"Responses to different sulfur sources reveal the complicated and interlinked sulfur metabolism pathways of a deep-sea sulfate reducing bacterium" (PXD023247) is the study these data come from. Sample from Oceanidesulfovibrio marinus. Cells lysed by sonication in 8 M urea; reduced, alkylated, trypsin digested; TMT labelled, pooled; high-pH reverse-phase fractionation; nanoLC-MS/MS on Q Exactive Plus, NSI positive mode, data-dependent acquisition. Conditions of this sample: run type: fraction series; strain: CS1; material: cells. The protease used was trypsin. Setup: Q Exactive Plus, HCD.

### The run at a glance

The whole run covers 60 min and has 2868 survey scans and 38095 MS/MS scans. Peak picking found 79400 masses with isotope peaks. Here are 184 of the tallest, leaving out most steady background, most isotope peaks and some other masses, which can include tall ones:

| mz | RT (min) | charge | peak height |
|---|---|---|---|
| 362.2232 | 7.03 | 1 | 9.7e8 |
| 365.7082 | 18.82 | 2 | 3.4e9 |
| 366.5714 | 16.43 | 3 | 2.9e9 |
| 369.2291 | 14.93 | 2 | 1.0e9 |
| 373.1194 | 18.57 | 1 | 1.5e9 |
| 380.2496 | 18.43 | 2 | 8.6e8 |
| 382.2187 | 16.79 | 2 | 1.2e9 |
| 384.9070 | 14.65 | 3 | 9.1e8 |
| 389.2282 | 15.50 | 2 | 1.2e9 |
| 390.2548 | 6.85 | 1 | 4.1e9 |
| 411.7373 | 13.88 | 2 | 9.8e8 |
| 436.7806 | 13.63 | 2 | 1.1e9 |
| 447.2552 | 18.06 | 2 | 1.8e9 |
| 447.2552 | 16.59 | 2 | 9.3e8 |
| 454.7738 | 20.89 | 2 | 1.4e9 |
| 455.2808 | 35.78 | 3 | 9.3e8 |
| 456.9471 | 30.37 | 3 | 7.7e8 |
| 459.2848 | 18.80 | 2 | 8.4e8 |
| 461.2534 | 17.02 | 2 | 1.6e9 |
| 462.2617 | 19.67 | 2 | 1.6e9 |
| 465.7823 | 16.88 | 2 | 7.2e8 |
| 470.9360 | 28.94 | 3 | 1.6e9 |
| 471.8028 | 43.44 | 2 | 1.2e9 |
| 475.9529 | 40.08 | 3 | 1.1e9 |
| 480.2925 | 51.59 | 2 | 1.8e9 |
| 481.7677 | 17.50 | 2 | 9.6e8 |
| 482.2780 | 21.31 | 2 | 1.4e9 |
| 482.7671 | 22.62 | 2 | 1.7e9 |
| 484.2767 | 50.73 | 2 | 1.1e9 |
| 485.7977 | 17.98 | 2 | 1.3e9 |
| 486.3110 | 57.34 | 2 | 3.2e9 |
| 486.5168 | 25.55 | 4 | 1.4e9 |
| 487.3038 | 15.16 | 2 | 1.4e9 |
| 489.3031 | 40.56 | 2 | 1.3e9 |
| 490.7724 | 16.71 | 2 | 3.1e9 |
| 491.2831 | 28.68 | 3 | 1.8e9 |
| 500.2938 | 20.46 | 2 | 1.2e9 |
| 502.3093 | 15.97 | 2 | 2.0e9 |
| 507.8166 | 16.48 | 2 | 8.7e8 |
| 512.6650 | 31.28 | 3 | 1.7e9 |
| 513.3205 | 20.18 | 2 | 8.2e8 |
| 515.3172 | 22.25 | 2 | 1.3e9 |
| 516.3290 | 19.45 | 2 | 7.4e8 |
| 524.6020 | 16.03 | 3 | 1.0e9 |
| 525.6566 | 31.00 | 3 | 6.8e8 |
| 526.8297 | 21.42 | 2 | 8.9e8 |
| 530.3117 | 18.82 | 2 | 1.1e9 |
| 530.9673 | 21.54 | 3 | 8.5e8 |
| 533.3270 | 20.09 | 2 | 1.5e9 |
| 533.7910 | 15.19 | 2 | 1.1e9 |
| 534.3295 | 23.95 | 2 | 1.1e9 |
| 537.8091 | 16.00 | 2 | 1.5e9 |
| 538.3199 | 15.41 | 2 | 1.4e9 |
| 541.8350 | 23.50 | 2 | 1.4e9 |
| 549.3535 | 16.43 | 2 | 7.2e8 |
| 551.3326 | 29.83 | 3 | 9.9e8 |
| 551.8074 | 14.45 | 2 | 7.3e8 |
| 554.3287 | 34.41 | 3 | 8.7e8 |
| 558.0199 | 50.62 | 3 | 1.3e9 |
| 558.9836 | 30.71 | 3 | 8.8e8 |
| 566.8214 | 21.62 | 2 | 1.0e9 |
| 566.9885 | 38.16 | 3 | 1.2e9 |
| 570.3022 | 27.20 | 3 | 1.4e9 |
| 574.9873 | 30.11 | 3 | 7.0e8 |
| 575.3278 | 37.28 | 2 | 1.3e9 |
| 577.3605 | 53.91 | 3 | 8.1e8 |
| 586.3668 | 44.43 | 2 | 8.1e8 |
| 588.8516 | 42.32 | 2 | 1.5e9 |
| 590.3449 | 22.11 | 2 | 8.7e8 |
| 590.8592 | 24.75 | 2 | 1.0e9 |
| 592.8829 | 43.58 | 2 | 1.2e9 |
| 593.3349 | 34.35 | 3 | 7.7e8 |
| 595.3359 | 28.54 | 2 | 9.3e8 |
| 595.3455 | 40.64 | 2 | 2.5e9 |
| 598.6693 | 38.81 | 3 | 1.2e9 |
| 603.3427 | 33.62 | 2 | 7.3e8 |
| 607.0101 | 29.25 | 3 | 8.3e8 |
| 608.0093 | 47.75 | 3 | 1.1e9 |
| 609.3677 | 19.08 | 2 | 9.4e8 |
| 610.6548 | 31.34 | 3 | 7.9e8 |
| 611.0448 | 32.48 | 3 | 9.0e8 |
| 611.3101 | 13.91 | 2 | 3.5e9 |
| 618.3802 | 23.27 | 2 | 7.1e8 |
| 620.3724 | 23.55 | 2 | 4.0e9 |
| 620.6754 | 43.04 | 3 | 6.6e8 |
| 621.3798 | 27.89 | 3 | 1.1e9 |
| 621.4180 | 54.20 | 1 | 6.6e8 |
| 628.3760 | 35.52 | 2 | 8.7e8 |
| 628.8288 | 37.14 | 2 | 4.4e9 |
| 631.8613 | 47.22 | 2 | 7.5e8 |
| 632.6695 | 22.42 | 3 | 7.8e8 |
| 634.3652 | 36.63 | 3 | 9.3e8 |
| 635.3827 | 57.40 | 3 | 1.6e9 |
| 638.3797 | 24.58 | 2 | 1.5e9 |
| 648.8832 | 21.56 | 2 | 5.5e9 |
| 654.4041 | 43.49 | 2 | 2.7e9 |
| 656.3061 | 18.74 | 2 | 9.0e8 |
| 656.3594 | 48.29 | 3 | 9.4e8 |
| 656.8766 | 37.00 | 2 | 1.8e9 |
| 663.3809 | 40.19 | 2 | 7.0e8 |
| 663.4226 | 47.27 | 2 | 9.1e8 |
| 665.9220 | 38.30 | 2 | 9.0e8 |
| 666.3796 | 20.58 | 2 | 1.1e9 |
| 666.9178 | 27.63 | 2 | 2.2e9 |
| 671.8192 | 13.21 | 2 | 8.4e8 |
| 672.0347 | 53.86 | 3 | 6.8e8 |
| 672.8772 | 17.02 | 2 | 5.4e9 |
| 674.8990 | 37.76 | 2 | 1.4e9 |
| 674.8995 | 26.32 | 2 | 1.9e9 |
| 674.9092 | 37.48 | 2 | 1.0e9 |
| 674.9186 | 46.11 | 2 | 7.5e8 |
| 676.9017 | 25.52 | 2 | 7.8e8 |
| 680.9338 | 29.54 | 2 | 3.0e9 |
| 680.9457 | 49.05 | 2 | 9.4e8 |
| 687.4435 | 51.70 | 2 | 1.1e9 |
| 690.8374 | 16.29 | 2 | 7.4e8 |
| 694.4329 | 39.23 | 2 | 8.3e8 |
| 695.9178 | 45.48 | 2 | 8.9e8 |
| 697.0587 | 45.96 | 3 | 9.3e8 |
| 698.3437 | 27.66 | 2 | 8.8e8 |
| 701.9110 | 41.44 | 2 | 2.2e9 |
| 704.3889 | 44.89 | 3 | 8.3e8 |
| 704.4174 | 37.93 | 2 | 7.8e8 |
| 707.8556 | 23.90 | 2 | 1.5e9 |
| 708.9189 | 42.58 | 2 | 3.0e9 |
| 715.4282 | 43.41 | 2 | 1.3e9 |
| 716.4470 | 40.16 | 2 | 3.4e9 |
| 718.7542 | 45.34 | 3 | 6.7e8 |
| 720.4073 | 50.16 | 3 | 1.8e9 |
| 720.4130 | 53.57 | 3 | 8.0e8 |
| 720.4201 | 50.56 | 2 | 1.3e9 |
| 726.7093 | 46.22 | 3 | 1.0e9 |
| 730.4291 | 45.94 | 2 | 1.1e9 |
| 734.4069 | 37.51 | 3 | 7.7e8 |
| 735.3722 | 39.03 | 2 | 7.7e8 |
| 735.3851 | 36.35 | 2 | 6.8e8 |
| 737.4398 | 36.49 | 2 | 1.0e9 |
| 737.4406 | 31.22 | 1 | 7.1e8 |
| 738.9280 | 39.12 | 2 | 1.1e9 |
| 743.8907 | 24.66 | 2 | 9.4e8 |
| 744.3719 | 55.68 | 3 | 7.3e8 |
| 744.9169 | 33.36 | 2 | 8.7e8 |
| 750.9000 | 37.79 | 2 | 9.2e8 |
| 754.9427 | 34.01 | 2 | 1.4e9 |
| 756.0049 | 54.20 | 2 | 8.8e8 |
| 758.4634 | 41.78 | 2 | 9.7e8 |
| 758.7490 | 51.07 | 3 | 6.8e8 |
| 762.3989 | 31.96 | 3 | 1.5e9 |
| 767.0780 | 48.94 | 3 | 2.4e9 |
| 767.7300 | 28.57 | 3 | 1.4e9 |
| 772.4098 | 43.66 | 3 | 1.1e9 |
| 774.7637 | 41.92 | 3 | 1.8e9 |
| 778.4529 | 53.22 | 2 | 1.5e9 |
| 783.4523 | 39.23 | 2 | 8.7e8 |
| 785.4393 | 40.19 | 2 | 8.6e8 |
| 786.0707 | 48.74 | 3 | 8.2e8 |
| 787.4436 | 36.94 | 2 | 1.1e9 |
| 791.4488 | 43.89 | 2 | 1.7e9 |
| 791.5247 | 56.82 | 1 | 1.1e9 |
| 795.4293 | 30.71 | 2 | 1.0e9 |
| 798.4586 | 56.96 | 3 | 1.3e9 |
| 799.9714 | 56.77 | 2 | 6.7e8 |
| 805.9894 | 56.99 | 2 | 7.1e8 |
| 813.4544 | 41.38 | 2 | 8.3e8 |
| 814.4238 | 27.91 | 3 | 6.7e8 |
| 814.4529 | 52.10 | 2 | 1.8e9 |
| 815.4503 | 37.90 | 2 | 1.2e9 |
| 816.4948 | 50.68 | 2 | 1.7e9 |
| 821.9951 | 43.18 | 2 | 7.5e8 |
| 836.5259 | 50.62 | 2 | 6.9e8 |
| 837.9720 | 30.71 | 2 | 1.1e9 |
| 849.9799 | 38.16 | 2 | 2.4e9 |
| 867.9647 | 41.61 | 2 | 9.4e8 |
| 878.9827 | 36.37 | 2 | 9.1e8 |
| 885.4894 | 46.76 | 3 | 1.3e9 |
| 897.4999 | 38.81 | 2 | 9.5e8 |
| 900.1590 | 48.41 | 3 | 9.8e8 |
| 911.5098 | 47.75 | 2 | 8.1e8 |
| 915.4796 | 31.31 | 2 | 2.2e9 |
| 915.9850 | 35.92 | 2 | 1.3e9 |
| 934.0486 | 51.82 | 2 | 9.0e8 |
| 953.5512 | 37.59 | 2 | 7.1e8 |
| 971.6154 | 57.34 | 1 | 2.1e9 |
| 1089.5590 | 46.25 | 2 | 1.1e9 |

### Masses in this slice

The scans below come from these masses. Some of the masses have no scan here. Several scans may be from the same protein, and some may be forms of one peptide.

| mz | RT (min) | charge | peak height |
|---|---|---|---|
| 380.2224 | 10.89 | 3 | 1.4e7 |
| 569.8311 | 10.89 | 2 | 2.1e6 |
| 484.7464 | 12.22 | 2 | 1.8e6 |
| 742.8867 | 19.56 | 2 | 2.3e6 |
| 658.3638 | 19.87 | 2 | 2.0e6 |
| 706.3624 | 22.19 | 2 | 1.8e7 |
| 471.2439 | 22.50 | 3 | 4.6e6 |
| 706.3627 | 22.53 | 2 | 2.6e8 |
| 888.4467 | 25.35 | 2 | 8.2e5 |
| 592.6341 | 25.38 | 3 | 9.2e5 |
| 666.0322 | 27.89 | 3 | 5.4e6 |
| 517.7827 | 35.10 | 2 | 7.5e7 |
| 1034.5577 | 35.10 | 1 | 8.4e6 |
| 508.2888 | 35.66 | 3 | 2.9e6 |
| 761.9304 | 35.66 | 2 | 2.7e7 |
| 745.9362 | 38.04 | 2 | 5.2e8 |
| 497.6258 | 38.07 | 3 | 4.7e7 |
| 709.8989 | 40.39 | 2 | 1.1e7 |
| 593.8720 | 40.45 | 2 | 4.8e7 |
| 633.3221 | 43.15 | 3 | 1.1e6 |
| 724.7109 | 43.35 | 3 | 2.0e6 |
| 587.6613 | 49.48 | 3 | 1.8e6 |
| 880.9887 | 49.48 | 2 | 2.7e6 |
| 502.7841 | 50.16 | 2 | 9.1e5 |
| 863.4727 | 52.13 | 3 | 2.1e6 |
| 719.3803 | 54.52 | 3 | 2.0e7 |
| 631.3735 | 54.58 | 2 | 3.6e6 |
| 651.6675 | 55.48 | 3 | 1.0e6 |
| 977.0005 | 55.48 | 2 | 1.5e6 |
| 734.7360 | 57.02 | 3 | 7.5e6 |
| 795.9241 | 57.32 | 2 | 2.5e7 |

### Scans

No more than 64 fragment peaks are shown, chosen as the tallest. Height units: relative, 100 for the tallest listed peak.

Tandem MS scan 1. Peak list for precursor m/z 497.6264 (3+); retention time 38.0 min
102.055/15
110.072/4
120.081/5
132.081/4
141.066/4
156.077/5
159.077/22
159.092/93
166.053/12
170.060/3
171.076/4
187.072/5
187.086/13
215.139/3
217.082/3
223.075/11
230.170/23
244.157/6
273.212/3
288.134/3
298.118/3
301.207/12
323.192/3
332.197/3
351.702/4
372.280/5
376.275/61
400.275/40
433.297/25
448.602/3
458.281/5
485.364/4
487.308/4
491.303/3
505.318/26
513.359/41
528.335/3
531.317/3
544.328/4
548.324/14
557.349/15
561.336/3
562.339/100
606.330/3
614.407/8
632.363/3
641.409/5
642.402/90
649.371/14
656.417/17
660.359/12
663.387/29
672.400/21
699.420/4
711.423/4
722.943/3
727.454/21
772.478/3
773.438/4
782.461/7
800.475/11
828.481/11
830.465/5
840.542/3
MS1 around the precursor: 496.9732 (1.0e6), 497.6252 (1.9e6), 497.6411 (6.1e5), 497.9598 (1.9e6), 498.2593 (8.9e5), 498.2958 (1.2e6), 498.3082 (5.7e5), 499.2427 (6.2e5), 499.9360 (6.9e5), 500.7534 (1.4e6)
Putative peptide: [TMT6plex]-AVIEWTGEK[TMT6plex] [99%]
Protein: Formate dehydrogenase-N subunit alpha (fdnG, A0ABX6NIA5)
Identified fragments: y1 +K[TMT6plex] (376.275); y2 +E (505.318); y3 +G (562.339); y4 +T (663.387); y4²⁺ (332.197); b1 +[TMT6plex]-A (301.207); b2 +V (400.275); b3 +I (513.359); b4 +E (642.402); b5 +W (828.481); y2-H2O (487.308); y2-H2O²⁺ (244.157); y3-H2O (544.328); y4-H2O²⁺ (323.192); a1 (273.212); a2 (372.280); a3 (485.364); a4 (614.407); int(TG-H2O) (141.066); int(TG) (159.077); int(GE) (187.072); int(WT) (288.134); Imm-E (102.055); Imm-W (159.092); intact tag (230.170)

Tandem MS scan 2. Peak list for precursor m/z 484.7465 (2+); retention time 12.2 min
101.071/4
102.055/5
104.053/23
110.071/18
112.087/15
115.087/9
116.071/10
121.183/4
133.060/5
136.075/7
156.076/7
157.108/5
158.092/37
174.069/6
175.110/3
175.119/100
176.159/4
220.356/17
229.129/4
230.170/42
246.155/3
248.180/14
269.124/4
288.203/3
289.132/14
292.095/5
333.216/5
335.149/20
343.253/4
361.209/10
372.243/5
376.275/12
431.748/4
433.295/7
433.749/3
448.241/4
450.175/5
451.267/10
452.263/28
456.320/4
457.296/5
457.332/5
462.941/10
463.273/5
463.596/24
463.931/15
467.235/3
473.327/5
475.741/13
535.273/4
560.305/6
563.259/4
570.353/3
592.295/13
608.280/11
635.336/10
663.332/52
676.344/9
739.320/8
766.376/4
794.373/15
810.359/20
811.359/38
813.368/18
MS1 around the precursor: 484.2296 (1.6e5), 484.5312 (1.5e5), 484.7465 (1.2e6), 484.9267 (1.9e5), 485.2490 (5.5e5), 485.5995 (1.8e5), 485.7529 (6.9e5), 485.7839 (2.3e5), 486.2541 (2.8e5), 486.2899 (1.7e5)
Putative peptide: [TMT6plex]-MSSGAMR [70%]; none of these [30%]
Protein: Sensory/regulatory protein RpfC (DQK91_09240, A0A6P1ZGW1), if the peptide is right
Identified fragments: y1 +R (175.119); y6 (608.280); b1 +[TMT6plex]-M (361.209); b2 +S (448.241); b3 +S (535.273); b4 +G (592.295); b5 +A (663.332); b6 +M (794.373); y1-H2O (157.108); y1-NH3 (158.092); y2-NH3 (289.132); a1 (333.216); a5 (635.336); a6 (766.376); precursor-H2O²⁺ (475.741); Imm-M (104.053); Imm-R-NH3 (112.087); intact tag (230.170)

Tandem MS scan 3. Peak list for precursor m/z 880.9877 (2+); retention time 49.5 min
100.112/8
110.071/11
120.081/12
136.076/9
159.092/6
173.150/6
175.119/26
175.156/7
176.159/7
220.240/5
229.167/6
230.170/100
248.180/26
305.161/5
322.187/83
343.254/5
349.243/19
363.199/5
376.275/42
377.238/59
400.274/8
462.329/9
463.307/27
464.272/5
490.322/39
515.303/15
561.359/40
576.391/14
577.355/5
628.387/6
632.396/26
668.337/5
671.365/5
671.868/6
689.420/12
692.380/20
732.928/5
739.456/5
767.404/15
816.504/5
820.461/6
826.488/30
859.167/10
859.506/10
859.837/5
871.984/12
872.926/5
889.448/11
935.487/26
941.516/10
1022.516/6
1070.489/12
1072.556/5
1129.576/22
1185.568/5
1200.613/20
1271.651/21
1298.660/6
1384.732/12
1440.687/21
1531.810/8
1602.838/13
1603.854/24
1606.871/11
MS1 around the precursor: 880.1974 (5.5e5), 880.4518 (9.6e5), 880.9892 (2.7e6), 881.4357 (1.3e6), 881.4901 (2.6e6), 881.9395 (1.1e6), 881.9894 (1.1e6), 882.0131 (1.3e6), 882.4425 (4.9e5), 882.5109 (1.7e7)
Putative peptide: [TMT6plex]-FLAAGMDSYLSK[TMT6plex] [99%]
Protein: Sensory/regulatory protein RpfC (DQK91_09240, A0A6P1ZGW1)
Identified fragments: y1 +K[TMT6plex] (376.275); y2 +S (463.307); y3 +L (576.391); y4 +Y (739.456); y5 +S (826.488); y6 +D (941.516); y7 +M (1072.556); y8 +G (1129.576); y9 +A (1200.613); y10 +A (1271.651); y11 +L (1384.732); b1 +[TMT6plex]-F (377.238); b2 +L (490.322); b3 +A (561.359); b4 +A (632.396); b5 +G (689.420); b6 +M (820.461); b7 +D (935.487); b8 +S (1022.516); b10 +YL (1298.660); a1 (349.243); a2 (462.329); precursor-H2O²⁺ (871.984); Imm-F (120.081); Imm-Y (136.076); intact tag (230.170)

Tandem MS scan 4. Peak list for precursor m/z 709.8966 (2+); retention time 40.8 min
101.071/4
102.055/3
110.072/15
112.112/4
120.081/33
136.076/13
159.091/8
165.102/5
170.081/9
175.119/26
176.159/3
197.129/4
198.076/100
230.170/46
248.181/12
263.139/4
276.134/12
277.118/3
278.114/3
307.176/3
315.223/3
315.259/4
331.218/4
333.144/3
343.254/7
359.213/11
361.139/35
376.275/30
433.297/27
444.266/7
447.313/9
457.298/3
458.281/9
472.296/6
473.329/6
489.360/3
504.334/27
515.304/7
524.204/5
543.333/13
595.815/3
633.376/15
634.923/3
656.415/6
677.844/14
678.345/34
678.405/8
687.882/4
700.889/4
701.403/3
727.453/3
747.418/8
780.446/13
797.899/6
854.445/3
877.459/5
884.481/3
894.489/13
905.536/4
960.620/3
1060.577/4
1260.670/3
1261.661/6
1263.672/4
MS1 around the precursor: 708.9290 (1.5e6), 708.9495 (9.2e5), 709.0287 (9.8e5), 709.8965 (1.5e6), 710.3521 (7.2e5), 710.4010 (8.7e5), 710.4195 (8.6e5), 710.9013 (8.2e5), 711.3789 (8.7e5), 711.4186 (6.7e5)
Putative peptide: [TMT6plex]-ELALATTWER [90%]
Protein: tRNA (guanine-N(1)-)-methyltransferase (trmD, A0ABX6NHV9)
Identified fragments: y1 +R (175.119); y9 (1060.577); b1 +[TMT6plex]-E (359.213); b2 +L (472.296); b3 +A (543.333); b4 +L (656.415); b5 +A (727.453); a1 (331.218); precursor-H2O²⁺ (700.889); Imm-E (102.055); Imm-W (159.091); intact tag (230.170)

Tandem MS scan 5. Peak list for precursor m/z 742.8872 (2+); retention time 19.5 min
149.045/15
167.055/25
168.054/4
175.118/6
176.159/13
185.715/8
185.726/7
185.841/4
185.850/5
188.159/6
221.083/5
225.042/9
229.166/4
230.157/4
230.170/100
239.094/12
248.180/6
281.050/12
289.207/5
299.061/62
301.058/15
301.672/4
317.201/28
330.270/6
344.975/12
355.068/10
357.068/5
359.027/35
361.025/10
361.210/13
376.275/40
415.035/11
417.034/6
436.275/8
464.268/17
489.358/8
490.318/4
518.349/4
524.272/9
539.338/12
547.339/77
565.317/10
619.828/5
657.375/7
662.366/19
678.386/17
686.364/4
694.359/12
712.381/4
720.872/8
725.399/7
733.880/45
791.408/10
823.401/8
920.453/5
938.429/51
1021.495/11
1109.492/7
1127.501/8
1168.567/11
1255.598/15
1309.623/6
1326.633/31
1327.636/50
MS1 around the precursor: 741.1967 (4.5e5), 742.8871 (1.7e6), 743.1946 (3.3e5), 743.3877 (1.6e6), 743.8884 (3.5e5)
Putative peptide: [TMT6plex]-SFTEEDGNK[TMT6plex] [99%]
Protein: Formate dehydrogenase-N subunit alpha (fdnG, A0ABX6NIA5)
Identified fragments: y1 +K[TMT6plex] (376.275); y2 +N (490.318); y3 +G (547.339); y4 +D (662.366); y5 +E (791.408); y6 +E (920.453); y7 +T (1021.495); y8 +F (1168.567); b1 +[TMT6plex]-S (317.201); b2 +F (464.268); b3 +T (565.317); b4 +E (694.359); b5 +E (823.401); b6 +D (938.429); b8 +GN (1109.492); a1 (289.207); a2 (436.275); precursor-H2O²⁺ (733.880); intact tag (230.170)

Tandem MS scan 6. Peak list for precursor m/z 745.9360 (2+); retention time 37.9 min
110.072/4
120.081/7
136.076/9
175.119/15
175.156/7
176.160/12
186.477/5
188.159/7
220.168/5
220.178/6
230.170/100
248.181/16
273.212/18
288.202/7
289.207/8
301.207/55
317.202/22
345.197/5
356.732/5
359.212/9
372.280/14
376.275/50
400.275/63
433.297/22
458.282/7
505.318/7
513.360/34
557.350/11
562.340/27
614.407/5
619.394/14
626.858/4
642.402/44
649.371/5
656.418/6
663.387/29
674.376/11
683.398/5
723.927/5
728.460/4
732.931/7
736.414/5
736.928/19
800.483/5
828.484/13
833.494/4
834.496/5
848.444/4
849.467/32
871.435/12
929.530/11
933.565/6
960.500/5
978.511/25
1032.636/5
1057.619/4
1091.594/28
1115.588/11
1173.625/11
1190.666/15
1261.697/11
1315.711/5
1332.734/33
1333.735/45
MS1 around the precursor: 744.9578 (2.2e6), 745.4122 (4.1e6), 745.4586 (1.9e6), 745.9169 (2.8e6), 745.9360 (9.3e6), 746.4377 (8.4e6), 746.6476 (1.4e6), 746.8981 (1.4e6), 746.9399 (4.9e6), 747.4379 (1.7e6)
The same neutral mass as scan 1, at another charge and at about the same time. Recurring here: that scan's b2, b3, b4, b5, y1, y2, y3 and y4.
Putative peptide: [TMT6plex]-AVIEWTGEK[TMT6plex] [99%]
Protein: Formate dehydrogenase-N subunit alpha (fdnG, A0ABX6NIA5)
Identified fragments: y1 +K[TMT6plex] (376.275); y2 +E (505.318); y3 +G (562.340); y4 +T (663.387); y5 +W (849.467); y6 +E (978.511); y7 +I (1091.594); y8 +V (1190.666); b1 +[TMT6plex]-A (301.207); b2 +V (400.275); b3 +I (513.360); b4 +E (642.402); b5 +W (828.484); b6 +T (929.530); b8 +GE (1115.588); y6-H2O (960.500); y8-NH3 (1173.625); a1 (273.212); a2 (372.280); a4 (614.407); a5 (800.483); precursor-H2O²⁺ (736.928); intact tag (230.170)
Another precursor seems to contribute: [TMT6plex]-EVVVAITDGK[TMT6plex] (2+), giving y2 (433.297); b2 (458.282); b3 (557.350); y4 (649.371); b4 (656.418); y6 (833.494)

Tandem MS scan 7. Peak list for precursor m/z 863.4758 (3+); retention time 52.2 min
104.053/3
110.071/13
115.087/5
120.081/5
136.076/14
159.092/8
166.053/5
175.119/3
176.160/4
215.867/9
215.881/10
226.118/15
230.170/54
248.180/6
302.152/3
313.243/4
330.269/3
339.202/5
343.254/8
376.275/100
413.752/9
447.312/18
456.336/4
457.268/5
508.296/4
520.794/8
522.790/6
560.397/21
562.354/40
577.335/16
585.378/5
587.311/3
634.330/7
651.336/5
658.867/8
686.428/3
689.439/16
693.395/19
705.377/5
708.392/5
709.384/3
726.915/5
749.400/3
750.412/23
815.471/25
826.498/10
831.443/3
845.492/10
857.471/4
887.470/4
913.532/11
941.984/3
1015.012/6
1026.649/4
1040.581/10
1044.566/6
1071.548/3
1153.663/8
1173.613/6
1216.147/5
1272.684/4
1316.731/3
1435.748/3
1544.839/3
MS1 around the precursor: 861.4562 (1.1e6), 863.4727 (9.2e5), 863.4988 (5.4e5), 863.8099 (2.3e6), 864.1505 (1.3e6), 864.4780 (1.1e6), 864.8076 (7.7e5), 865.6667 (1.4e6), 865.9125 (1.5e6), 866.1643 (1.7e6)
Putative peptide: [TMT6plex]-LLETEPQLYVEMSHELAK[TMT6plex] [99%]
Protein: Formate dehydrogenase-N subunit alpha (fdnG, A0ABX6NIA5)
Identified fragments: y1 +K[TMT6plex] (376.275); y2 +A (447.312); y3 +L (560.397); y4 +E (689.439); y5 +H (826.498); y5²⁺ (413.752); y6 +S (913.532); y6²⁺ (457.268); y7 +M (1044.566); y7²⁺ (522.790); y8 +E (1173.613); y8²⁺ (587.311); y9 +V (1272.684); y10 +Y (1435.748); y13²⁺ +PQL (887.470); b1 +[TMT6plex]-L (343.254); b2 +L (456.336); b3 +E (585.378); b4 +T (686.428); b5 +E (815.471); b7 +PQ (1040.581); b8 +L (1153.663); b9 +Y (1316.731); b11 +VE (1544.839); b15²⁺ (1015.012); b16²⁺ +L (1071.548); b14-NH3²⁺ (941.984); precursor-H2O³⁺ (857.471); int(PQ) (226.118); int(PQL) (339.202); Imm-M (104.053); Imm-H (110.071); Imm-Y (136.076); intact tag (230.170)

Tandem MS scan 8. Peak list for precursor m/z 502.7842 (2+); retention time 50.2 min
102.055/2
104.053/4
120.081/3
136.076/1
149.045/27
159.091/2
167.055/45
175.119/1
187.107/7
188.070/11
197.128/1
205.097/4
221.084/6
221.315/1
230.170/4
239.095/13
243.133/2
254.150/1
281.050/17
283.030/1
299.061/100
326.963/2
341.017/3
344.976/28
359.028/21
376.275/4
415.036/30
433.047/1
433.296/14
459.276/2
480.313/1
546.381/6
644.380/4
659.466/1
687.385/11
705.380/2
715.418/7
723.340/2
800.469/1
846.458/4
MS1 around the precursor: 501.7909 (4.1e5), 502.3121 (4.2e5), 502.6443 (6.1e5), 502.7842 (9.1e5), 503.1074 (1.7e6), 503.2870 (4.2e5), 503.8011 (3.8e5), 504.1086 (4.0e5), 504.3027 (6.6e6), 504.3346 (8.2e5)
Putative peptide: [TMT6plex]-TGALDIW [90%]
Protein: AAA family ATPase (E8L03_01620, A0ABX6NAU5)
Identified fragments: y1 +W (205.097); b3 +[TMT6plex]-TGA (459.276); b5 +LD (687.385); b6 +I (800.469); Imm-W (159.091); intact tag (230.170)

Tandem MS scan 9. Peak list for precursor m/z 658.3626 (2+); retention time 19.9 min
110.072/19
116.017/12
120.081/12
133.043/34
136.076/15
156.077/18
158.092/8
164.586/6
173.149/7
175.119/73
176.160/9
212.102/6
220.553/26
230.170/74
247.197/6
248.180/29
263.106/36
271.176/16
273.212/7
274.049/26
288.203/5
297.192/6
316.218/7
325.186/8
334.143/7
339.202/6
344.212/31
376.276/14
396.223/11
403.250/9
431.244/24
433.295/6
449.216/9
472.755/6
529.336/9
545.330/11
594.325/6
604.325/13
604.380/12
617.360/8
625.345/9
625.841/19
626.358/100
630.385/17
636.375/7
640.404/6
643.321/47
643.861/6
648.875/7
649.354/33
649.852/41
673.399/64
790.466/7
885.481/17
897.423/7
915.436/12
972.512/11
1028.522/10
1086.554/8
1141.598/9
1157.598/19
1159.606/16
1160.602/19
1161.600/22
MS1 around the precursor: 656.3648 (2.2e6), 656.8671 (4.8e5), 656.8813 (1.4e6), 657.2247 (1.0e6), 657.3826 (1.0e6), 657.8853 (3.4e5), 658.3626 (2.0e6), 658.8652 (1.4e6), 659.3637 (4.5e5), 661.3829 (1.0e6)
Putative peptide: [TMT6plex]-NSPDGQSILR [99%]
Protein: DNA mismatch repair protein MutS (E8L03_06125, A0ABX6NDX3)
Identified fragments: y1 +R (175.119); y2 +L (288.203); y6 (673.399); y8 +PD (885.481); y9 +S (972.512); b1 +[TMT6plex]-N (344.212); b2 +S (431.244); b4 +PD (643.321); b7 +GQS (915.436); b8 +I (1028.522); b9 +L (1141.598); y1-NH3 (158.092); y2-NH3 (271.176); b7-H2O (897.423); a1 (316.218); a2 (403.250); precursor-H2O²⁺ (649.354); precursor-NH3²⁺ (649.852); intact tag (230.170)

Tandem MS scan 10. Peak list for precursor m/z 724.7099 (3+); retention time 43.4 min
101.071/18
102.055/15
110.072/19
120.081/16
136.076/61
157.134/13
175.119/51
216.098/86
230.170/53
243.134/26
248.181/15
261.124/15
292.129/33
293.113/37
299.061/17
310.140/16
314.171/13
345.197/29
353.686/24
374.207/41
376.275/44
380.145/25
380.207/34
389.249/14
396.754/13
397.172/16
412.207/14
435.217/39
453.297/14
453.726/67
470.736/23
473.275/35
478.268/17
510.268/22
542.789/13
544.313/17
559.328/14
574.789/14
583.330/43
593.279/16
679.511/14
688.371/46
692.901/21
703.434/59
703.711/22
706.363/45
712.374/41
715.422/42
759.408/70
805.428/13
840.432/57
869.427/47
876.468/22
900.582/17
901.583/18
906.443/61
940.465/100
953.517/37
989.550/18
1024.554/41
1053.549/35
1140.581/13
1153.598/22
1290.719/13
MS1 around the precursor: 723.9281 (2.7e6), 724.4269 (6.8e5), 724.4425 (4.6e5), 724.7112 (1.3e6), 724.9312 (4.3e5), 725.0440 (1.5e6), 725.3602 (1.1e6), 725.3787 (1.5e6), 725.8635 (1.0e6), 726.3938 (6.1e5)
Putative peptide: [TMT6plex]-ESLEAM[Oxidation]LEALQEGHTLR [99%]
Protein: Sensory/regulatory protein RpfC (DQK91_09240, A0A6P1ZGW1)
Identified fragments: y1 +R (175.119); y3 +TL (389.249); y5 +GH (583.330); y6 +E (712.374); y7 +Q (840.432); y8 +L (953.517); y9 +A (1024.554); y10 +E (1153.598); b3 +[TMT6plex]-ESL (559.328); b4 +E (688.371); b5 +A (759.408); b6 +M[Oxidation] (906.443); y7-NH3²⁺ (412.207); int(LEA) (314.171); Imm-Q (101.071); Imm-E (102.055); Imm-H (110.072); intact tag (230.170)

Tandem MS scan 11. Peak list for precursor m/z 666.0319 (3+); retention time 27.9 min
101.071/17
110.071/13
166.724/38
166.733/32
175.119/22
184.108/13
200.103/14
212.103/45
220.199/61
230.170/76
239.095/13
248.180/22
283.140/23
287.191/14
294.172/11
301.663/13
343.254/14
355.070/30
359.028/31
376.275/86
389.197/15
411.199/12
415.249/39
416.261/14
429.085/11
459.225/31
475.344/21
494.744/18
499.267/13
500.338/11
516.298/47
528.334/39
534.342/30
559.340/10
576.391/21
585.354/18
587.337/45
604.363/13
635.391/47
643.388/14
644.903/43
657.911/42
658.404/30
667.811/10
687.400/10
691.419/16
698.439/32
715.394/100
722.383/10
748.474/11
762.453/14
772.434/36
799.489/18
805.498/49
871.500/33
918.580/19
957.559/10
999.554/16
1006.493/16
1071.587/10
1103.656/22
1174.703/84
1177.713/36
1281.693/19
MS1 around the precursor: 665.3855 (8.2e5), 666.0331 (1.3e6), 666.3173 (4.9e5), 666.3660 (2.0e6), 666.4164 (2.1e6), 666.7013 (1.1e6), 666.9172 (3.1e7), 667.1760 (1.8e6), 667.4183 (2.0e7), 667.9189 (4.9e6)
Putative peptide: [TMT6plex]-ASQAQPNAQVEQVLQR [99%]
Protein: AAA family ATPase (E8L03_01620, A0ABX6NAU5)
Identified fragments: y1 +R (175.119); y3 +LQ (416.261); y5 +QV (643.388); y6 +E (772.434); y7 +V (871.500); y8 +Q (999.554); y11 +PNA (1281.693); b3 +[TMT6plex]-ASQ (516.298); b4 +A (587.337); b5 +Q (715.394); b3-NH3 (499.267); a4 (559.340); a5 (687.400); int(PNA) (283.140); int(AQPN) (411.199); Imm-Q (101.071); intact tag (230.170)
Another precursor seems to contribute: [TMT6plex]-GQLGLTGTK[TMT6plex] (2+), giving y1 (376.275); b2 (415.249); b3 (528.334); y3 (534.342); b4 (585.354); y4 (635.391); b5 (698.439); y5 (748.474); b6 (799.489); y6 (805.498); y7 (918.580); b8 (957.559)

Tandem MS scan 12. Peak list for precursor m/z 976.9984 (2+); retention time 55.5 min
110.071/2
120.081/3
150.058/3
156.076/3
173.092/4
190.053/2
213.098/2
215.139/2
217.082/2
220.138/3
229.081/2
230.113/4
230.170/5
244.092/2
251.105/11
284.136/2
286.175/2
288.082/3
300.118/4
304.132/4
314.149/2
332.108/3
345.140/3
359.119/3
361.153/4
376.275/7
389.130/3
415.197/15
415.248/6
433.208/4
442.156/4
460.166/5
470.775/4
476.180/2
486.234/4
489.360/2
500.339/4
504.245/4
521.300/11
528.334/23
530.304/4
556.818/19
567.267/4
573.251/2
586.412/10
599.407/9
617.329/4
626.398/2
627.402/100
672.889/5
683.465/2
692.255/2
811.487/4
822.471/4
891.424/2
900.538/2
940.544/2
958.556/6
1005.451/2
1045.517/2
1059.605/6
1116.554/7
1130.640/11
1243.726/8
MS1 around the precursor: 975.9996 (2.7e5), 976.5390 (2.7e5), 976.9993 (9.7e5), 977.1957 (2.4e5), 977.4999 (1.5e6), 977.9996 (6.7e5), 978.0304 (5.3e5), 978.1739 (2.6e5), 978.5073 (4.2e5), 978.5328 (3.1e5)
Putative peptide: [TMT6plex]-GQLVPSFTALTDDGATM [99%]
Protein: Formate dehydrogenase-N subunit alpha (fdnG, A0ABX6NIA5)
Identified fragments: y1 +M (150.058); y2 +T (251.105); b2 +[TMT6plex]-GQ (415.248); b3 +L (528.334); b4 +V (627.402); b6 +PS (811.487); b7 +F (958.556); b8 +T (1059.605); b9 +A (1130.640); b10 +L (1243.726); y3-H2O (304.132); y4-H2O (361.153); y5-H2O (476.180); y7-H2O (692.255); b7-H2O (940.544); a3 (500.339); a4 (599.407); int(TA) (173.092); int(LT) (215.139); int(TD) (217.082); int(GAT) (230.113); int(DGA) (244.092); int(TAL) (286.175); int(DDG) (288.082); int(TDD) (332.108); int(DGAT) (345.140); int(DDGA) (359.119); int(TDDG) (389.130); int(PSFT) (433.208); int(PSFTA) (504.245); int(PSFTAL) (617.329); Imm-F (120.081); intact tag (230.170)

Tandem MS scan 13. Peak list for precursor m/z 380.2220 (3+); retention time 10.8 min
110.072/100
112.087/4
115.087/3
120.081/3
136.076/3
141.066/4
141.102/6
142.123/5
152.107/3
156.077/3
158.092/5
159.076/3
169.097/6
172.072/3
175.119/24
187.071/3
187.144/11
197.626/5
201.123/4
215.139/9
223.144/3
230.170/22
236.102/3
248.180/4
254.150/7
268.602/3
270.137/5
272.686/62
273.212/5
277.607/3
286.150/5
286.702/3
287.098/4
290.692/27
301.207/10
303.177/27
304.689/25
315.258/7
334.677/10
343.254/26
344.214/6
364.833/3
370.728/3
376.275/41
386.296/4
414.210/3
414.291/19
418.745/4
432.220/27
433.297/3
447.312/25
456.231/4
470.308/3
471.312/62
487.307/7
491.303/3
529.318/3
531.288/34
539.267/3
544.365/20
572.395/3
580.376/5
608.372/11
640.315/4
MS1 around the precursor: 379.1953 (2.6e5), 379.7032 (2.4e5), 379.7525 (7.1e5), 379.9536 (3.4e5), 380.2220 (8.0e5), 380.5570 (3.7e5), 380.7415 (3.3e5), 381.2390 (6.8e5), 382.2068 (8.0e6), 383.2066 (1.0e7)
Putative peptide: [TMT6plex]-ALGHVEQR [99%]
Protein: tRNA (guanine-N(1)-)-methyltransferase (trmD, A0ABX6NHV9)
Identified fragments: y1 +R (175.119); y2 +Q (303.177); y3 +E (432.220); y4 +V (531.288); y5²⁺ +H (334.677); b1 +[TMT6plex]-A (301.207); b2 +L (414.291); b3 +G (471.312); b4 +H (608.372); b4²⁺ (304.689); b6²⁺ +VE (418.745); y1-NH3 (158.092); y2-NH3 (286.150); y3-H2O (414.210); a1 (273.212); a2 (386.296); a4 (580.376); Imm-H (110.072); Imm-R-NH3 (112.087); intact tag (230.170)

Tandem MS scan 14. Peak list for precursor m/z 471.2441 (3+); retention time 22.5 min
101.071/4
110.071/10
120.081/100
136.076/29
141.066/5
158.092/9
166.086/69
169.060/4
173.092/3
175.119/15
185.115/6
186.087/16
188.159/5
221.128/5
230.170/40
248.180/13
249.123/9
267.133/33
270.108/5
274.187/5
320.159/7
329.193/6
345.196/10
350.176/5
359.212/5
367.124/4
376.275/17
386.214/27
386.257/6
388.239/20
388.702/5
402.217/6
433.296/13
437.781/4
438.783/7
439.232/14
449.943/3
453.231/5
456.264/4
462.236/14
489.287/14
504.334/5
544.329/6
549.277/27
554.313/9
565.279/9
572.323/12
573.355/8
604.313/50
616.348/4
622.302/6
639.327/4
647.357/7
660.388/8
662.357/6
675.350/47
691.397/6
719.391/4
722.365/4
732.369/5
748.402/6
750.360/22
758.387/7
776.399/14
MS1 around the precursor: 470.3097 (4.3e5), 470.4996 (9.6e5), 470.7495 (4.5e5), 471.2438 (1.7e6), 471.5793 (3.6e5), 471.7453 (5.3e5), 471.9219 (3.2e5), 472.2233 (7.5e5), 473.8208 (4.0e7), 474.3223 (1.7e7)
Putative peptide: [TMT6plex]-N[Deamidated]GYGQIYGPGR [99%]
Protein: Formate dehydrogenase-N subunit alpha (fdnG, A0ABX6NIA5)
Identified fragments: y1 +R (175.119); y3 +PG (329.193); y4 +G (386.214); y5 +Y (549.277); y6 +I (662.357); b1 +[TMT6plex]-N[Deamidated] (345.196); b2 +G (402.217); b3 +Y (565.279); b4 +G (622.302); b5 +Q (750.360); y1-NH3 (158.092); a5 (722.365); int(YGQI) (462.236); Imm-Q (101.071); Imm-Y (136.076); intact tag (230.170)

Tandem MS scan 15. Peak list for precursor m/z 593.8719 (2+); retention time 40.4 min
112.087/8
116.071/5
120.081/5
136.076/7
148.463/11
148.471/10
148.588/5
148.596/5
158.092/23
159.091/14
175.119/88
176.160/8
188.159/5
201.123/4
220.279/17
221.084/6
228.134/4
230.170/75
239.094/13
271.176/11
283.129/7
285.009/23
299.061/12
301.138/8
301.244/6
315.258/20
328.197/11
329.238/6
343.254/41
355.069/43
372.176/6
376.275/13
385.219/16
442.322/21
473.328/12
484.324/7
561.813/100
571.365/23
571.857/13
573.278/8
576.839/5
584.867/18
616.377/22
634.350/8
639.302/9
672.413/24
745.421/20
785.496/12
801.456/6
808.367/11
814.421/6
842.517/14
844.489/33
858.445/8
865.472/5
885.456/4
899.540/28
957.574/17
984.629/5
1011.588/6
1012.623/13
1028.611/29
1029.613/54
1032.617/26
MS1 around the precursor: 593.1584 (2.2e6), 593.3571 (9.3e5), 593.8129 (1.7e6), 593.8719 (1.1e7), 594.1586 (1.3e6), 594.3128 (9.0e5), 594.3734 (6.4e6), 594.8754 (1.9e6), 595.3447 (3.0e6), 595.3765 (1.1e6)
Putative peptide: [TMT6plex]-LVETLGGLR [99%]
Protein: Sensory/regulatory protein RpfC (DQK91_09240, A0A6P1ZGW1)
Identified fragments: y1 +R (175.119); y6 (616.377); y7 +E (745.421); y8 +V (844.489); b1 +[TMT6plex]-L (343.254); b2 +V (442.322); b3 +E (571.365); b4 +T (672.413); b5 +L (785.496); b6 +G (842.517); b7 +G (899.540); b8 +L (1012.623); y1-NH3 (158.092); y2-NH3 (271.176); y3-NH3 (328.197); y4-NH3 (385.219); a1 (315.258); a8 (984.629); precursor-H2O²⁺ (584.867); int(LGG) (228.134); Imm-R-NH3 (112.087); intact tag (230.170)

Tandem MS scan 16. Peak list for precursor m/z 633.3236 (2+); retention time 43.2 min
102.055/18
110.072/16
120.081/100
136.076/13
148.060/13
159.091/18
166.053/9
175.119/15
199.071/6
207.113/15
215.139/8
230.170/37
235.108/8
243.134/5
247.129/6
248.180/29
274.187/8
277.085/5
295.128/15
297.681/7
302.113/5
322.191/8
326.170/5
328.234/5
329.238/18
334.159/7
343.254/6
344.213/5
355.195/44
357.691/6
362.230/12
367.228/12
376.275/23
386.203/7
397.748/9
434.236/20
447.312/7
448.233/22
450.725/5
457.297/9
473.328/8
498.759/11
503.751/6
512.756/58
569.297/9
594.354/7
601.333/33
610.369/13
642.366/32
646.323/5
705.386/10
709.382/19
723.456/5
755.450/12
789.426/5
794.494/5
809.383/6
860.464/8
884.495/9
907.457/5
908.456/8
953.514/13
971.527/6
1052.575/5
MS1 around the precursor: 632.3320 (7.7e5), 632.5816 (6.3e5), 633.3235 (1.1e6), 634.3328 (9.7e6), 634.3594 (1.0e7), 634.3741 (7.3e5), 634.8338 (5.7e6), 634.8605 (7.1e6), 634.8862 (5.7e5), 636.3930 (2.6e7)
Putative peptide: [TMT6plex]-VPTDIESFE [70%]; none of these [30%]
Protein: DNA mismatch repair protein MutS (E8L03_06125, A0ABX6NDX3), if the peptide is right
Identified fragments: y1 +E (148.060); y2 +F (295.128); b1 +[TMT6plex]-V (329.238); b4 +PTD (642.366); b5 +I (755.450); b6 +E (884.495); b7 +S (971.527); b7-H2O (953.514); Imm-E (102.055); Imm-F (120.081); intact tag (230.170)

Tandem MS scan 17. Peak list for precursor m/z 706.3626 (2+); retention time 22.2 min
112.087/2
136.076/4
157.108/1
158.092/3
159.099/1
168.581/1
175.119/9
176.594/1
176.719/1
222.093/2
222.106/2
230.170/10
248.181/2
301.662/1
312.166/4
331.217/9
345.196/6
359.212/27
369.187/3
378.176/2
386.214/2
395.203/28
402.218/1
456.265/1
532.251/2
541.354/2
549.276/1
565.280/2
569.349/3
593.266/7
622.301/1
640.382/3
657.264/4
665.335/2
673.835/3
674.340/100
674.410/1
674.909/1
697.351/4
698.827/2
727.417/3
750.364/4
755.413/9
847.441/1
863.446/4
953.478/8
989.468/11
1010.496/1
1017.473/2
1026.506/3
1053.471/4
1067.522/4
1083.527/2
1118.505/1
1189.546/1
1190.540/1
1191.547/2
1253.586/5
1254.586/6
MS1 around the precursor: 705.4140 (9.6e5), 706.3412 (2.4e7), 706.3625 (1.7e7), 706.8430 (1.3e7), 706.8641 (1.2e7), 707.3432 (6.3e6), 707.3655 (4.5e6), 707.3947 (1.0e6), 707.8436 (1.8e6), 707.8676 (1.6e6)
The same neutral mass as scan 14, in a different charge state and at about the same time. The peaks in common include that scan's b1, b2, b3, b4, b5, y1, y4 and y5.
Putative peptide: [TMT6plex]-N[Deamidated]GYGQIYGPGR [99%]
Protein: Formate dehydrogenase-N subunit alpha (fdnG, A0ABX6NIA5)
Identified fragments: y1 +R (175.119); y4 +GPG (386.214); y5 +Y (549.276); y8 +GQI (847.441); y9 +Y (1010.496); y10 +G (1067.522); b1 +[TMT6plex]-N[Deamidated] (345.196); b2 +G (402.218); b3 +Y (565.280); b4 +G (622.301); b5 +Q (750.364); b6 +I (863.446); b7 +Y (1026.506); b8 +G (1083.527); y1-H2O (157.108); y1-NH3 (158.092); y3-NH3 (312.166); y4-NH3 (369.187); y5-NH3 (532.251); precursor-H2O²⁺ (697.351); Imm-R-NH3 (112.087); Imm-Y (136.076); intact tag (230.170)

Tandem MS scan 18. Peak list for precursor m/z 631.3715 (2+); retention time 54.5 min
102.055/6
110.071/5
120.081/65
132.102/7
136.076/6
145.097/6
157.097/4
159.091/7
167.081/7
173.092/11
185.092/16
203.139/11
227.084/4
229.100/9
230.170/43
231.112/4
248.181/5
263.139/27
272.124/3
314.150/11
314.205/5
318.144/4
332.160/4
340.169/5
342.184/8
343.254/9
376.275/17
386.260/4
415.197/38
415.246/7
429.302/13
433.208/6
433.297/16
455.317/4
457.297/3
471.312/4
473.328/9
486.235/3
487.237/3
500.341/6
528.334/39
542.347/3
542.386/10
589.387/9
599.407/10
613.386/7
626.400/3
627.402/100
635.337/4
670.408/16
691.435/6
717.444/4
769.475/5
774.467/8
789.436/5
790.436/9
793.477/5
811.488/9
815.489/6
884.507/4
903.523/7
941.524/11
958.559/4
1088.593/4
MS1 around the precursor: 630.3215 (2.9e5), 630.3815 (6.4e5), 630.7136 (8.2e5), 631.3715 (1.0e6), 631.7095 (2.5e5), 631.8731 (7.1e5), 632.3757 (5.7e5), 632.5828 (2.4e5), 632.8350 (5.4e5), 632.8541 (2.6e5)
Relative to scan 12, this peptide measures about 691.25 Da lighter. The peaks in common include that scan's b2, b3, b4, b6 and b7.
Putative peptide: [TMT6plex]-GQLVPSFTAL [99%]
Protein: Formate dehydrogenase-N subunit alpha (fdnG, A0ABX6NIA5)
Identified fragments: y1 +L (132.102); y2 +A (203.139); y6 (635.337); b2 +[TMT6plex]-GQ (415.246); b3 +L (528.334); b4 +V (627.402); b6 +PS (811.488); b7 +F (958.559); b6-H2O (793.477); b7-NH3 (941.524); a3 (500.341); a4 (599.407); int(PSF-H2O) (314.150); int(PSF) (332.160); int(PSFT) (433.208); Imm-F (120.081); intact tag (230.170)

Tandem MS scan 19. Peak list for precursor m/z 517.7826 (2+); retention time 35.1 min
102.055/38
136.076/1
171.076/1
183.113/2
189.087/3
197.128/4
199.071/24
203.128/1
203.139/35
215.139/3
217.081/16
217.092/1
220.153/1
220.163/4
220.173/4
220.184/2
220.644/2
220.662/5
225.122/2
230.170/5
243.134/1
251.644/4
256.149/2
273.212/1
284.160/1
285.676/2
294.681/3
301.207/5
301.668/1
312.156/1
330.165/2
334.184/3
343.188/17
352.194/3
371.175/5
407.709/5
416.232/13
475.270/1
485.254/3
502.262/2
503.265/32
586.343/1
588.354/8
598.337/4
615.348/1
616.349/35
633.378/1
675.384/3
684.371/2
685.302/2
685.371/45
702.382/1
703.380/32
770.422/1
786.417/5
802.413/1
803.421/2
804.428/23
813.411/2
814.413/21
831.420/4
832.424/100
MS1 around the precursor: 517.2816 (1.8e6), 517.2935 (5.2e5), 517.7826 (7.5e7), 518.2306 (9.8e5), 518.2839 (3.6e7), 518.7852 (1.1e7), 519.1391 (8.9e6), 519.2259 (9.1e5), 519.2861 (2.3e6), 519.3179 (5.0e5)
Putative peptide: [TMT6plex]-ADSLSELA [85%]; none of these [15%]
Protein: Formate dehydrogenase-N subunit alpha (fdnG, A0ABX6NIA5)
Identified fragments: y2 +LA (203.139); b1 +[TMT6plex]-A (301.207); b2 +D (416.232); b3 +S (503.265); b4 +L (616.349); b5 +S (703.380); b6 +E (832.424); b3-H2O (485.254); b4-H2O (598.337); b5-H2O (685.371); b6-H2O (814.413); a1 (273.212); a3 (475.270); a4 (588.354); a5 (675.384); a6 (804.428); int(SE-CO) (189.087); int(SE-H2O) (199.071); int(EL-CO) (215.139); int(SE) (217.081); int(EL-H2O) (225.122); int(EL) (243.134); int(LSE-H2O) (312.156); int(LSE) (330.165); Imm-E (102.055); intact tag (230.170)

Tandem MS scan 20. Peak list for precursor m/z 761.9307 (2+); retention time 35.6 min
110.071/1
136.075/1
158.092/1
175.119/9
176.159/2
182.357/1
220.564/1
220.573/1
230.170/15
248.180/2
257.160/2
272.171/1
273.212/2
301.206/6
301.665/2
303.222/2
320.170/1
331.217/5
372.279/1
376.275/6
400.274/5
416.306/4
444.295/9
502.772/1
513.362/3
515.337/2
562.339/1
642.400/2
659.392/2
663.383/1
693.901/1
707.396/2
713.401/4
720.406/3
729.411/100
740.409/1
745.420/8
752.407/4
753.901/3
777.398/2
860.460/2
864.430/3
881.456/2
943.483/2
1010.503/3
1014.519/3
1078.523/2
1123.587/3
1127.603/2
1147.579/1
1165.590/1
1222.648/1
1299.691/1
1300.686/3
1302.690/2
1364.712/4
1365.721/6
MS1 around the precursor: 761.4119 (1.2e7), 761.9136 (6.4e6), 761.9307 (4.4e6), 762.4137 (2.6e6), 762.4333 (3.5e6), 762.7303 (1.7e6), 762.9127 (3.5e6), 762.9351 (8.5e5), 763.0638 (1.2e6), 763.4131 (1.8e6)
Against scan 6, this peptide measures about 31.99 Da heavier. Shared peaks include scan 6's b1, b2, b3, b4, y1, y3 and y4. Shifted by that mass: that scan's b8 to 1147.579, y5 to 881.456, y6 to 1010.503, y7 to 1123.587, y8 to 1222.648.
Putative peptide: [TMT6plex]-AVIEW[Dioxidation]TGEK[TMT6plex] [90%]
Protein: Formate dehydrogenase-N subunit alpha (fdnG, A0ABX6NIA5)
Identified fragments: y1 +K[TMT6plex] (376.275); y3 +GE (562.339); y4 +T (663.383); y5 +W[Dioxidation] (881.456); y6 +E (1010.503); y7 +I (1123.587); y8 +V (1222.648); b1 +[TMT6plex]-A (301.206); b2 +V (400.274); b3 +I (513.362); b4 +E (642.400); b8 (1147.579); y5-NH3 (864.430); a1 (273.212); a2 (372.279); intact tag (230.170)

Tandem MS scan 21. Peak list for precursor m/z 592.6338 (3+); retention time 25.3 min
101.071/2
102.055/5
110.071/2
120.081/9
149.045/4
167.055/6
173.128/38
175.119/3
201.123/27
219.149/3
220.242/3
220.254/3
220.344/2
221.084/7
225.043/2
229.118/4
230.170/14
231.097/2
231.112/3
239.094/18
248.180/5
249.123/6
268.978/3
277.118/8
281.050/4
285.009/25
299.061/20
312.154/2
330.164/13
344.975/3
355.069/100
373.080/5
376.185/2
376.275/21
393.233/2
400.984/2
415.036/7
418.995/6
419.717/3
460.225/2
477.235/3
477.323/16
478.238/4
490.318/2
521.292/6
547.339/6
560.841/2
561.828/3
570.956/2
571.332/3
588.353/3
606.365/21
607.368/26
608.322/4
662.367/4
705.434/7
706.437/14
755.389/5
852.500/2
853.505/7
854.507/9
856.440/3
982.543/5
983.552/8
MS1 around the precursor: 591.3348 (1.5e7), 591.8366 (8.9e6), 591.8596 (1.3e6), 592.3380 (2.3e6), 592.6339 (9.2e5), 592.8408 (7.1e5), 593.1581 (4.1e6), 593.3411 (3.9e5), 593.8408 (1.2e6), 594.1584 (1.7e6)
Against scan 5, the neutral mass is about 291.12 Da heavier. The peaks in common include that scan's y1, y2, y3 and y4. Shifted by that mass: that scan's b1 to 608.322 (b4 here), b2 to 755.389 (b5 here), b3 to 856.440 (b6 here).
Putative peptide: [TMT6plex]-YAGSFTEEDGNK[TMT6plex] [90%]
Protein: Formate dehydrogenase-N subunit alpha (fdnG, A0ABX6NIA5)
Identified fragments: y1 +K[TMT6plex] (376.275); y2 +N (490.318); y3 +G (547.339); y4 +D (662.367); b1 +[TMT6plex]-Y (393.233); b3 +AG (521.292); b4 +S (608.322); b5 +F (755.389); b6 +T (856.440); Imm-E (102.055); Imm-F (120.081); intact tag (230.170)

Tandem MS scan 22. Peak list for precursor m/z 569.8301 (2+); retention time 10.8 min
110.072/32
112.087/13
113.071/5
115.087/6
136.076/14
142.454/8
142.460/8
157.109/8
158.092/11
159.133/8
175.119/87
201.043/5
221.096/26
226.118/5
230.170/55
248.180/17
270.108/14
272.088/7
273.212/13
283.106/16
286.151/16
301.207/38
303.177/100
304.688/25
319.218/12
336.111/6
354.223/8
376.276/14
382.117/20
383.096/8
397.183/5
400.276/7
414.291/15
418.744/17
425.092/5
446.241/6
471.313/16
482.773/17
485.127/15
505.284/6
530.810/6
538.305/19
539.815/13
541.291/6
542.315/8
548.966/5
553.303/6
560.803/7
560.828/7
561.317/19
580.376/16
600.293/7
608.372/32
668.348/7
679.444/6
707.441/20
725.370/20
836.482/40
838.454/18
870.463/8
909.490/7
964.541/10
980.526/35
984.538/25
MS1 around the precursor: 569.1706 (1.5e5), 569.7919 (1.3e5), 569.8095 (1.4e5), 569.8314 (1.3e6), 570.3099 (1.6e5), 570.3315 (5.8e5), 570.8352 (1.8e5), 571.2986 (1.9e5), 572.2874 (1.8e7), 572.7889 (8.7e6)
The same neutral mass as scan 13, in a different charge state and at about the same time. Shared peaks include scan 13's b1, b2, b3, b4, b4²⁺, b6²⁺, y1 and y2.
Putative peptide: [TMT6plex]-ALGHVEQR [99%]
Protein: tRNA (guanine-N(1)-)-methyltransferase (trmD, A0ABX6NHV9)
Identified fragments: y1 +R (175.119); y2 +Q (303.177); y5 +HVE (668.348); y6 +G (725.370); y7 +L (838.454); b1 +[TMT6plex]-A (301.207); b2 +L (414.291); b3 +G (471.313); b4 +H (608.372); b4²⁺ (304.688); b5 +V (707.441); b5²⁺ (354.223); b6 +E (836.482); b6²⁺ (418.744); b7 +Q (964.541); b7²⁺ (482.773); y1-H2O (157.109); y1-NH3 (158.092); y2-NH3 (286.151); a1 (273.212); a4 (580.376); a5 (679.444); precursor-H2O²⁺ (560.828); precursor-NH3²⁺ (561.317); Imm-H (110.072); Imm-R-NH3 (112.087); intact tag (230.170)

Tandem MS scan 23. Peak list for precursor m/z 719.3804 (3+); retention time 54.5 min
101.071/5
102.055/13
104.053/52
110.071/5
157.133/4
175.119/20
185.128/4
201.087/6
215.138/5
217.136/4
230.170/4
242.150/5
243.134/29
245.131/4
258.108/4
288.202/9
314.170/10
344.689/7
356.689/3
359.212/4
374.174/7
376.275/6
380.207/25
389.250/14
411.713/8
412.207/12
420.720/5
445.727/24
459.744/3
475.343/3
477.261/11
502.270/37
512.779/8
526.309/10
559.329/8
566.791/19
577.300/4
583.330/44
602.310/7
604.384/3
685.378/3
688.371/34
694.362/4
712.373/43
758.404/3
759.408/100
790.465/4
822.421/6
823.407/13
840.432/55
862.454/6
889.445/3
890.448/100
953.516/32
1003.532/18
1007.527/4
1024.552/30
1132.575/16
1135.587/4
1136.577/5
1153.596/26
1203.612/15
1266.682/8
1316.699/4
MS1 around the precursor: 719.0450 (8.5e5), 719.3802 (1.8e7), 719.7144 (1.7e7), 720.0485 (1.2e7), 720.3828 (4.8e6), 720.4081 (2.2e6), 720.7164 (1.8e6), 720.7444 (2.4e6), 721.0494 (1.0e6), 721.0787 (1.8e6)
Relative to scan 10, the neutral mass is about 15.99 Da lighter. The peaks in common include that scan's y1, y3, y5, y6, y7, y8, y9 and y10. Shifted by that mass: scan 10's b6 to 890.448.
Putative peptide: [TMT6plex]-ESLEAMLEALQEGHTLR [99%]
Protein: Sensory/regulatory protein RpfC (DQK91_09240, A0A6P1ZGW1)
Identified fragments: y1 +R (175.119); y2 +L (288.202); y3 +T (389.250); y4 +H (526.309); y5 +G (583.330); y6 +E (712.373); y6²⁺ (356.689); y7 +Q (840.432); y7²⁺ (420.720); y8 +L (953.516); y8²⁺ (477.261); y9 +A (1024.552); y9²⁺ (512.779); y10 +E (1153.596); y10²⁺ (577.300); y11 +L (1266.682); b1 +[TMT6plex]-E (359.212); b3 +SL (559.329); b4 +E (688.371); b5 +A (759.408); b6 +M (890.448); b7 +L (1003.532); b8 +E (1132.575); b9 +A (1203.612); b10 +L (1316.699); y6-H2O (694.362); y7-H2O (822.421); y7-NH3 (823.407); y7-H2O²⁺ (411.713); y7-NH3²⁺ (412.207); y9-NH3 (1007.527); y10-H2O (1135.587); y10-NH3 (1136.577); a6 (862.454); int(AL-CO) (157.133); int(AL) (185.128); int(EA) (201.087); int(TL) (215.138); int(ML-CO) (217.136); int(LQ) (242.150); int(LE) (243.134); int(ML) (245.131); int(QE) (258.108); int(LEA) (314.170); int(MLE) (374.174); Imm-Q (101.071); Imm-E (102.055); Imm-M (104.053); Imm-H (110.071); intact tag (230.170)

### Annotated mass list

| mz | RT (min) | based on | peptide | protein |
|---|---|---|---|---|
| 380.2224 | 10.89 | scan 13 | [TMT6plex]-ALGHVEQR | trmD |
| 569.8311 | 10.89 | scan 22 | [TMT6plex]-ALGHVEQR | trmD |
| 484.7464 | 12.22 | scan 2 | [TMT6plex]-MSSGAMR (uncertain) | Sensory/regulatory protein RpfC (A0A6P1ZGW1), if the peptide is right |
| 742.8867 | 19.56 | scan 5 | [TMT6plex]-SFTEEDGNK[TMT6plex] | fdnG |
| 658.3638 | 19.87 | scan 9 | [TMT6plex]-NSPDGQSILR | DNA mismatch repair protein MutS (A0ABX6NDX3) |
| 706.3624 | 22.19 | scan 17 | [TMT6plex]-N[Deamidated]GYGQIYGPGR | fdnG |
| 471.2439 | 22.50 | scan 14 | [TMT6plex]-N[Deamidated]GYGQIYGPGR | fdnG |
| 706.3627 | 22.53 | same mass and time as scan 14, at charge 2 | [TMT6plex]-N[Deamidated]GYGQIYGPGR | fdnG |
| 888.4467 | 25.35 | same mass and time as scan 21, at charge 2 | [TMT6plex]-YAGSFTEEDGNK[TMT6plex] | fdnG |
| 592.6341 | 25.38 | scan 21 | [TMT6plex]-YAGSFTEEDGNK[TMT6plex] | fdnG |
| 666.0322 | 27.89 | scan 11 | [TMT6plex]-ASQAQPNAQVEQVLQR | AAA family ATPase (A0ABX6NAU5) |
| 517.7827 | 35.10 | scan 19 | [TMT6plex]-ADSLSELA | fdnG |
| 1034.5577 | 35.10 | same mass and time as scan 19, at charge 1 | [TMT6plex]-ADSLSELA | fdnG |
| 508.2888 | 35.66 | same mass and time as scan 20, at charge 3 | [TMT6plex]-AVIEW[Dioxidation]TGEK[TMT6plex] | fdnG |
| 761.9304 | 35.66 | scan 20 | [TMT6plex]-AVIEW[Dioxidation]TGEK[TMT6plex] | fdnG |
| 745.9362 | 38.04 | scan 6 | [TMT6plex]-AVIEWTGEK[TMT6plex] | fdnG |
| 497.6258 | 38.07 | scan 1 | [TMT6plex]-AVIEWTGEK[TMT6plex] | fdnG |
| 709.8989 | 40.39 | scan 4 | [TMT6plex]-ELALATTWER | trmD |
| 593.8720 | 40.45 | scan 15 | [TMT6plex]-LVETLGGLR | Sensory/regulatory protein RpfC (A0A6P1ZGW1) |
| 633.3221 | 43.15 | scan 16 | [TMT6plex]-VPTDIESFE (uncertain) | DNA mismatch repair protein MutS (A0ABX6NDX3), if the peptide is right |
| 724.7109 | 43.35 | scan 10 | [TMT6plex]-ESLEAM[Oxidation]LEALQEGHTLR | Sensory/regulatory protein RpfC (A0A6P1ZGW1) |
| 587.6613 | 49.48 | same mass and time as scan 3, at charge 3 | [TMT6plex]-FLAAGMDSYLSK[TMT6plex] | Sensory/regulatory protein RpfC (A0A6P1ZGW1) |
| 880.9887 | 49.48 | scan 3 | [TMT6plex]-FLAAGMDSYLSK[TMT6plex] | Sensory/regulatory protein RpfC (A0A6P1ZGW1) |
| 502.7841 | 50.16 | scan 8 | [TMT6plex]-TGALDIW | AAA family ATPase (A0ABX6NAU5) |
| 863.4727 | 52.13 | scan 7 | [TMT6plex]-LLETEPQLYVEMSHELAK[TMT6plex] | fdnG |
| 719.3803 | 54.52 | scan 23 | [TMT6plex]-ESLEAMLEALQEGHTLR | Sensory/regulatory protein RpfC (A0A6P1ZGW1) |
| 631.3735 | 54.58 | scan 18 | [TMT6plex]-GQLVPSFTAL | fdnG |
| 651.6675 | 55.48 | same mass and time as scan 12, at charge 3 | [TMT6plex]-GQLVPSFTALTDDGATM | fdnG |
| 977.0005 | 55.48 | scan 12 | [TMT6plex]-GQLVPSFTALTDDGATM | fdnG |
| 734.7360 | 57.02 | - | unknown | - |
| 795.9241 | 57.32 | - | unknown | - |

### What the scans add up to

- Scans 1, 5, 6, 7, 12, 14, 17, 18, 19, 20 and 21: 8 peptides of Formate dehydrogenase-N subunit alpha (fdnG, A0ABX6NIA5). These scans cover residues 701-717, 723-734, 784-792, 819-829, 902-919 and 1005-1012 of its 1012 residues.
- Scans 3, 10, 15 and 23: 3 peptides of Sensory/regulatory protein RpfC (DQK91_09240, A0A6P1ZGW1). These scans cover residues 375-383, 460-476 and 883-894 of its 916 residues. Scan 2 may belong here too.
- Scans 4, 13 and 22: 2 peptides of tRNA (guanine-N(1)-)-methyltransferase (trmD, A0ABX6NHV9). These scans cover residues 70-77 and 214-223 of its 452 residues.
- Scans 8 and 11: 2 peptides of AAA family ATPase (E8L03_01620, A0ABX6NAU5). These scans cover residues 290-305 and 394-400 of its 400 residues.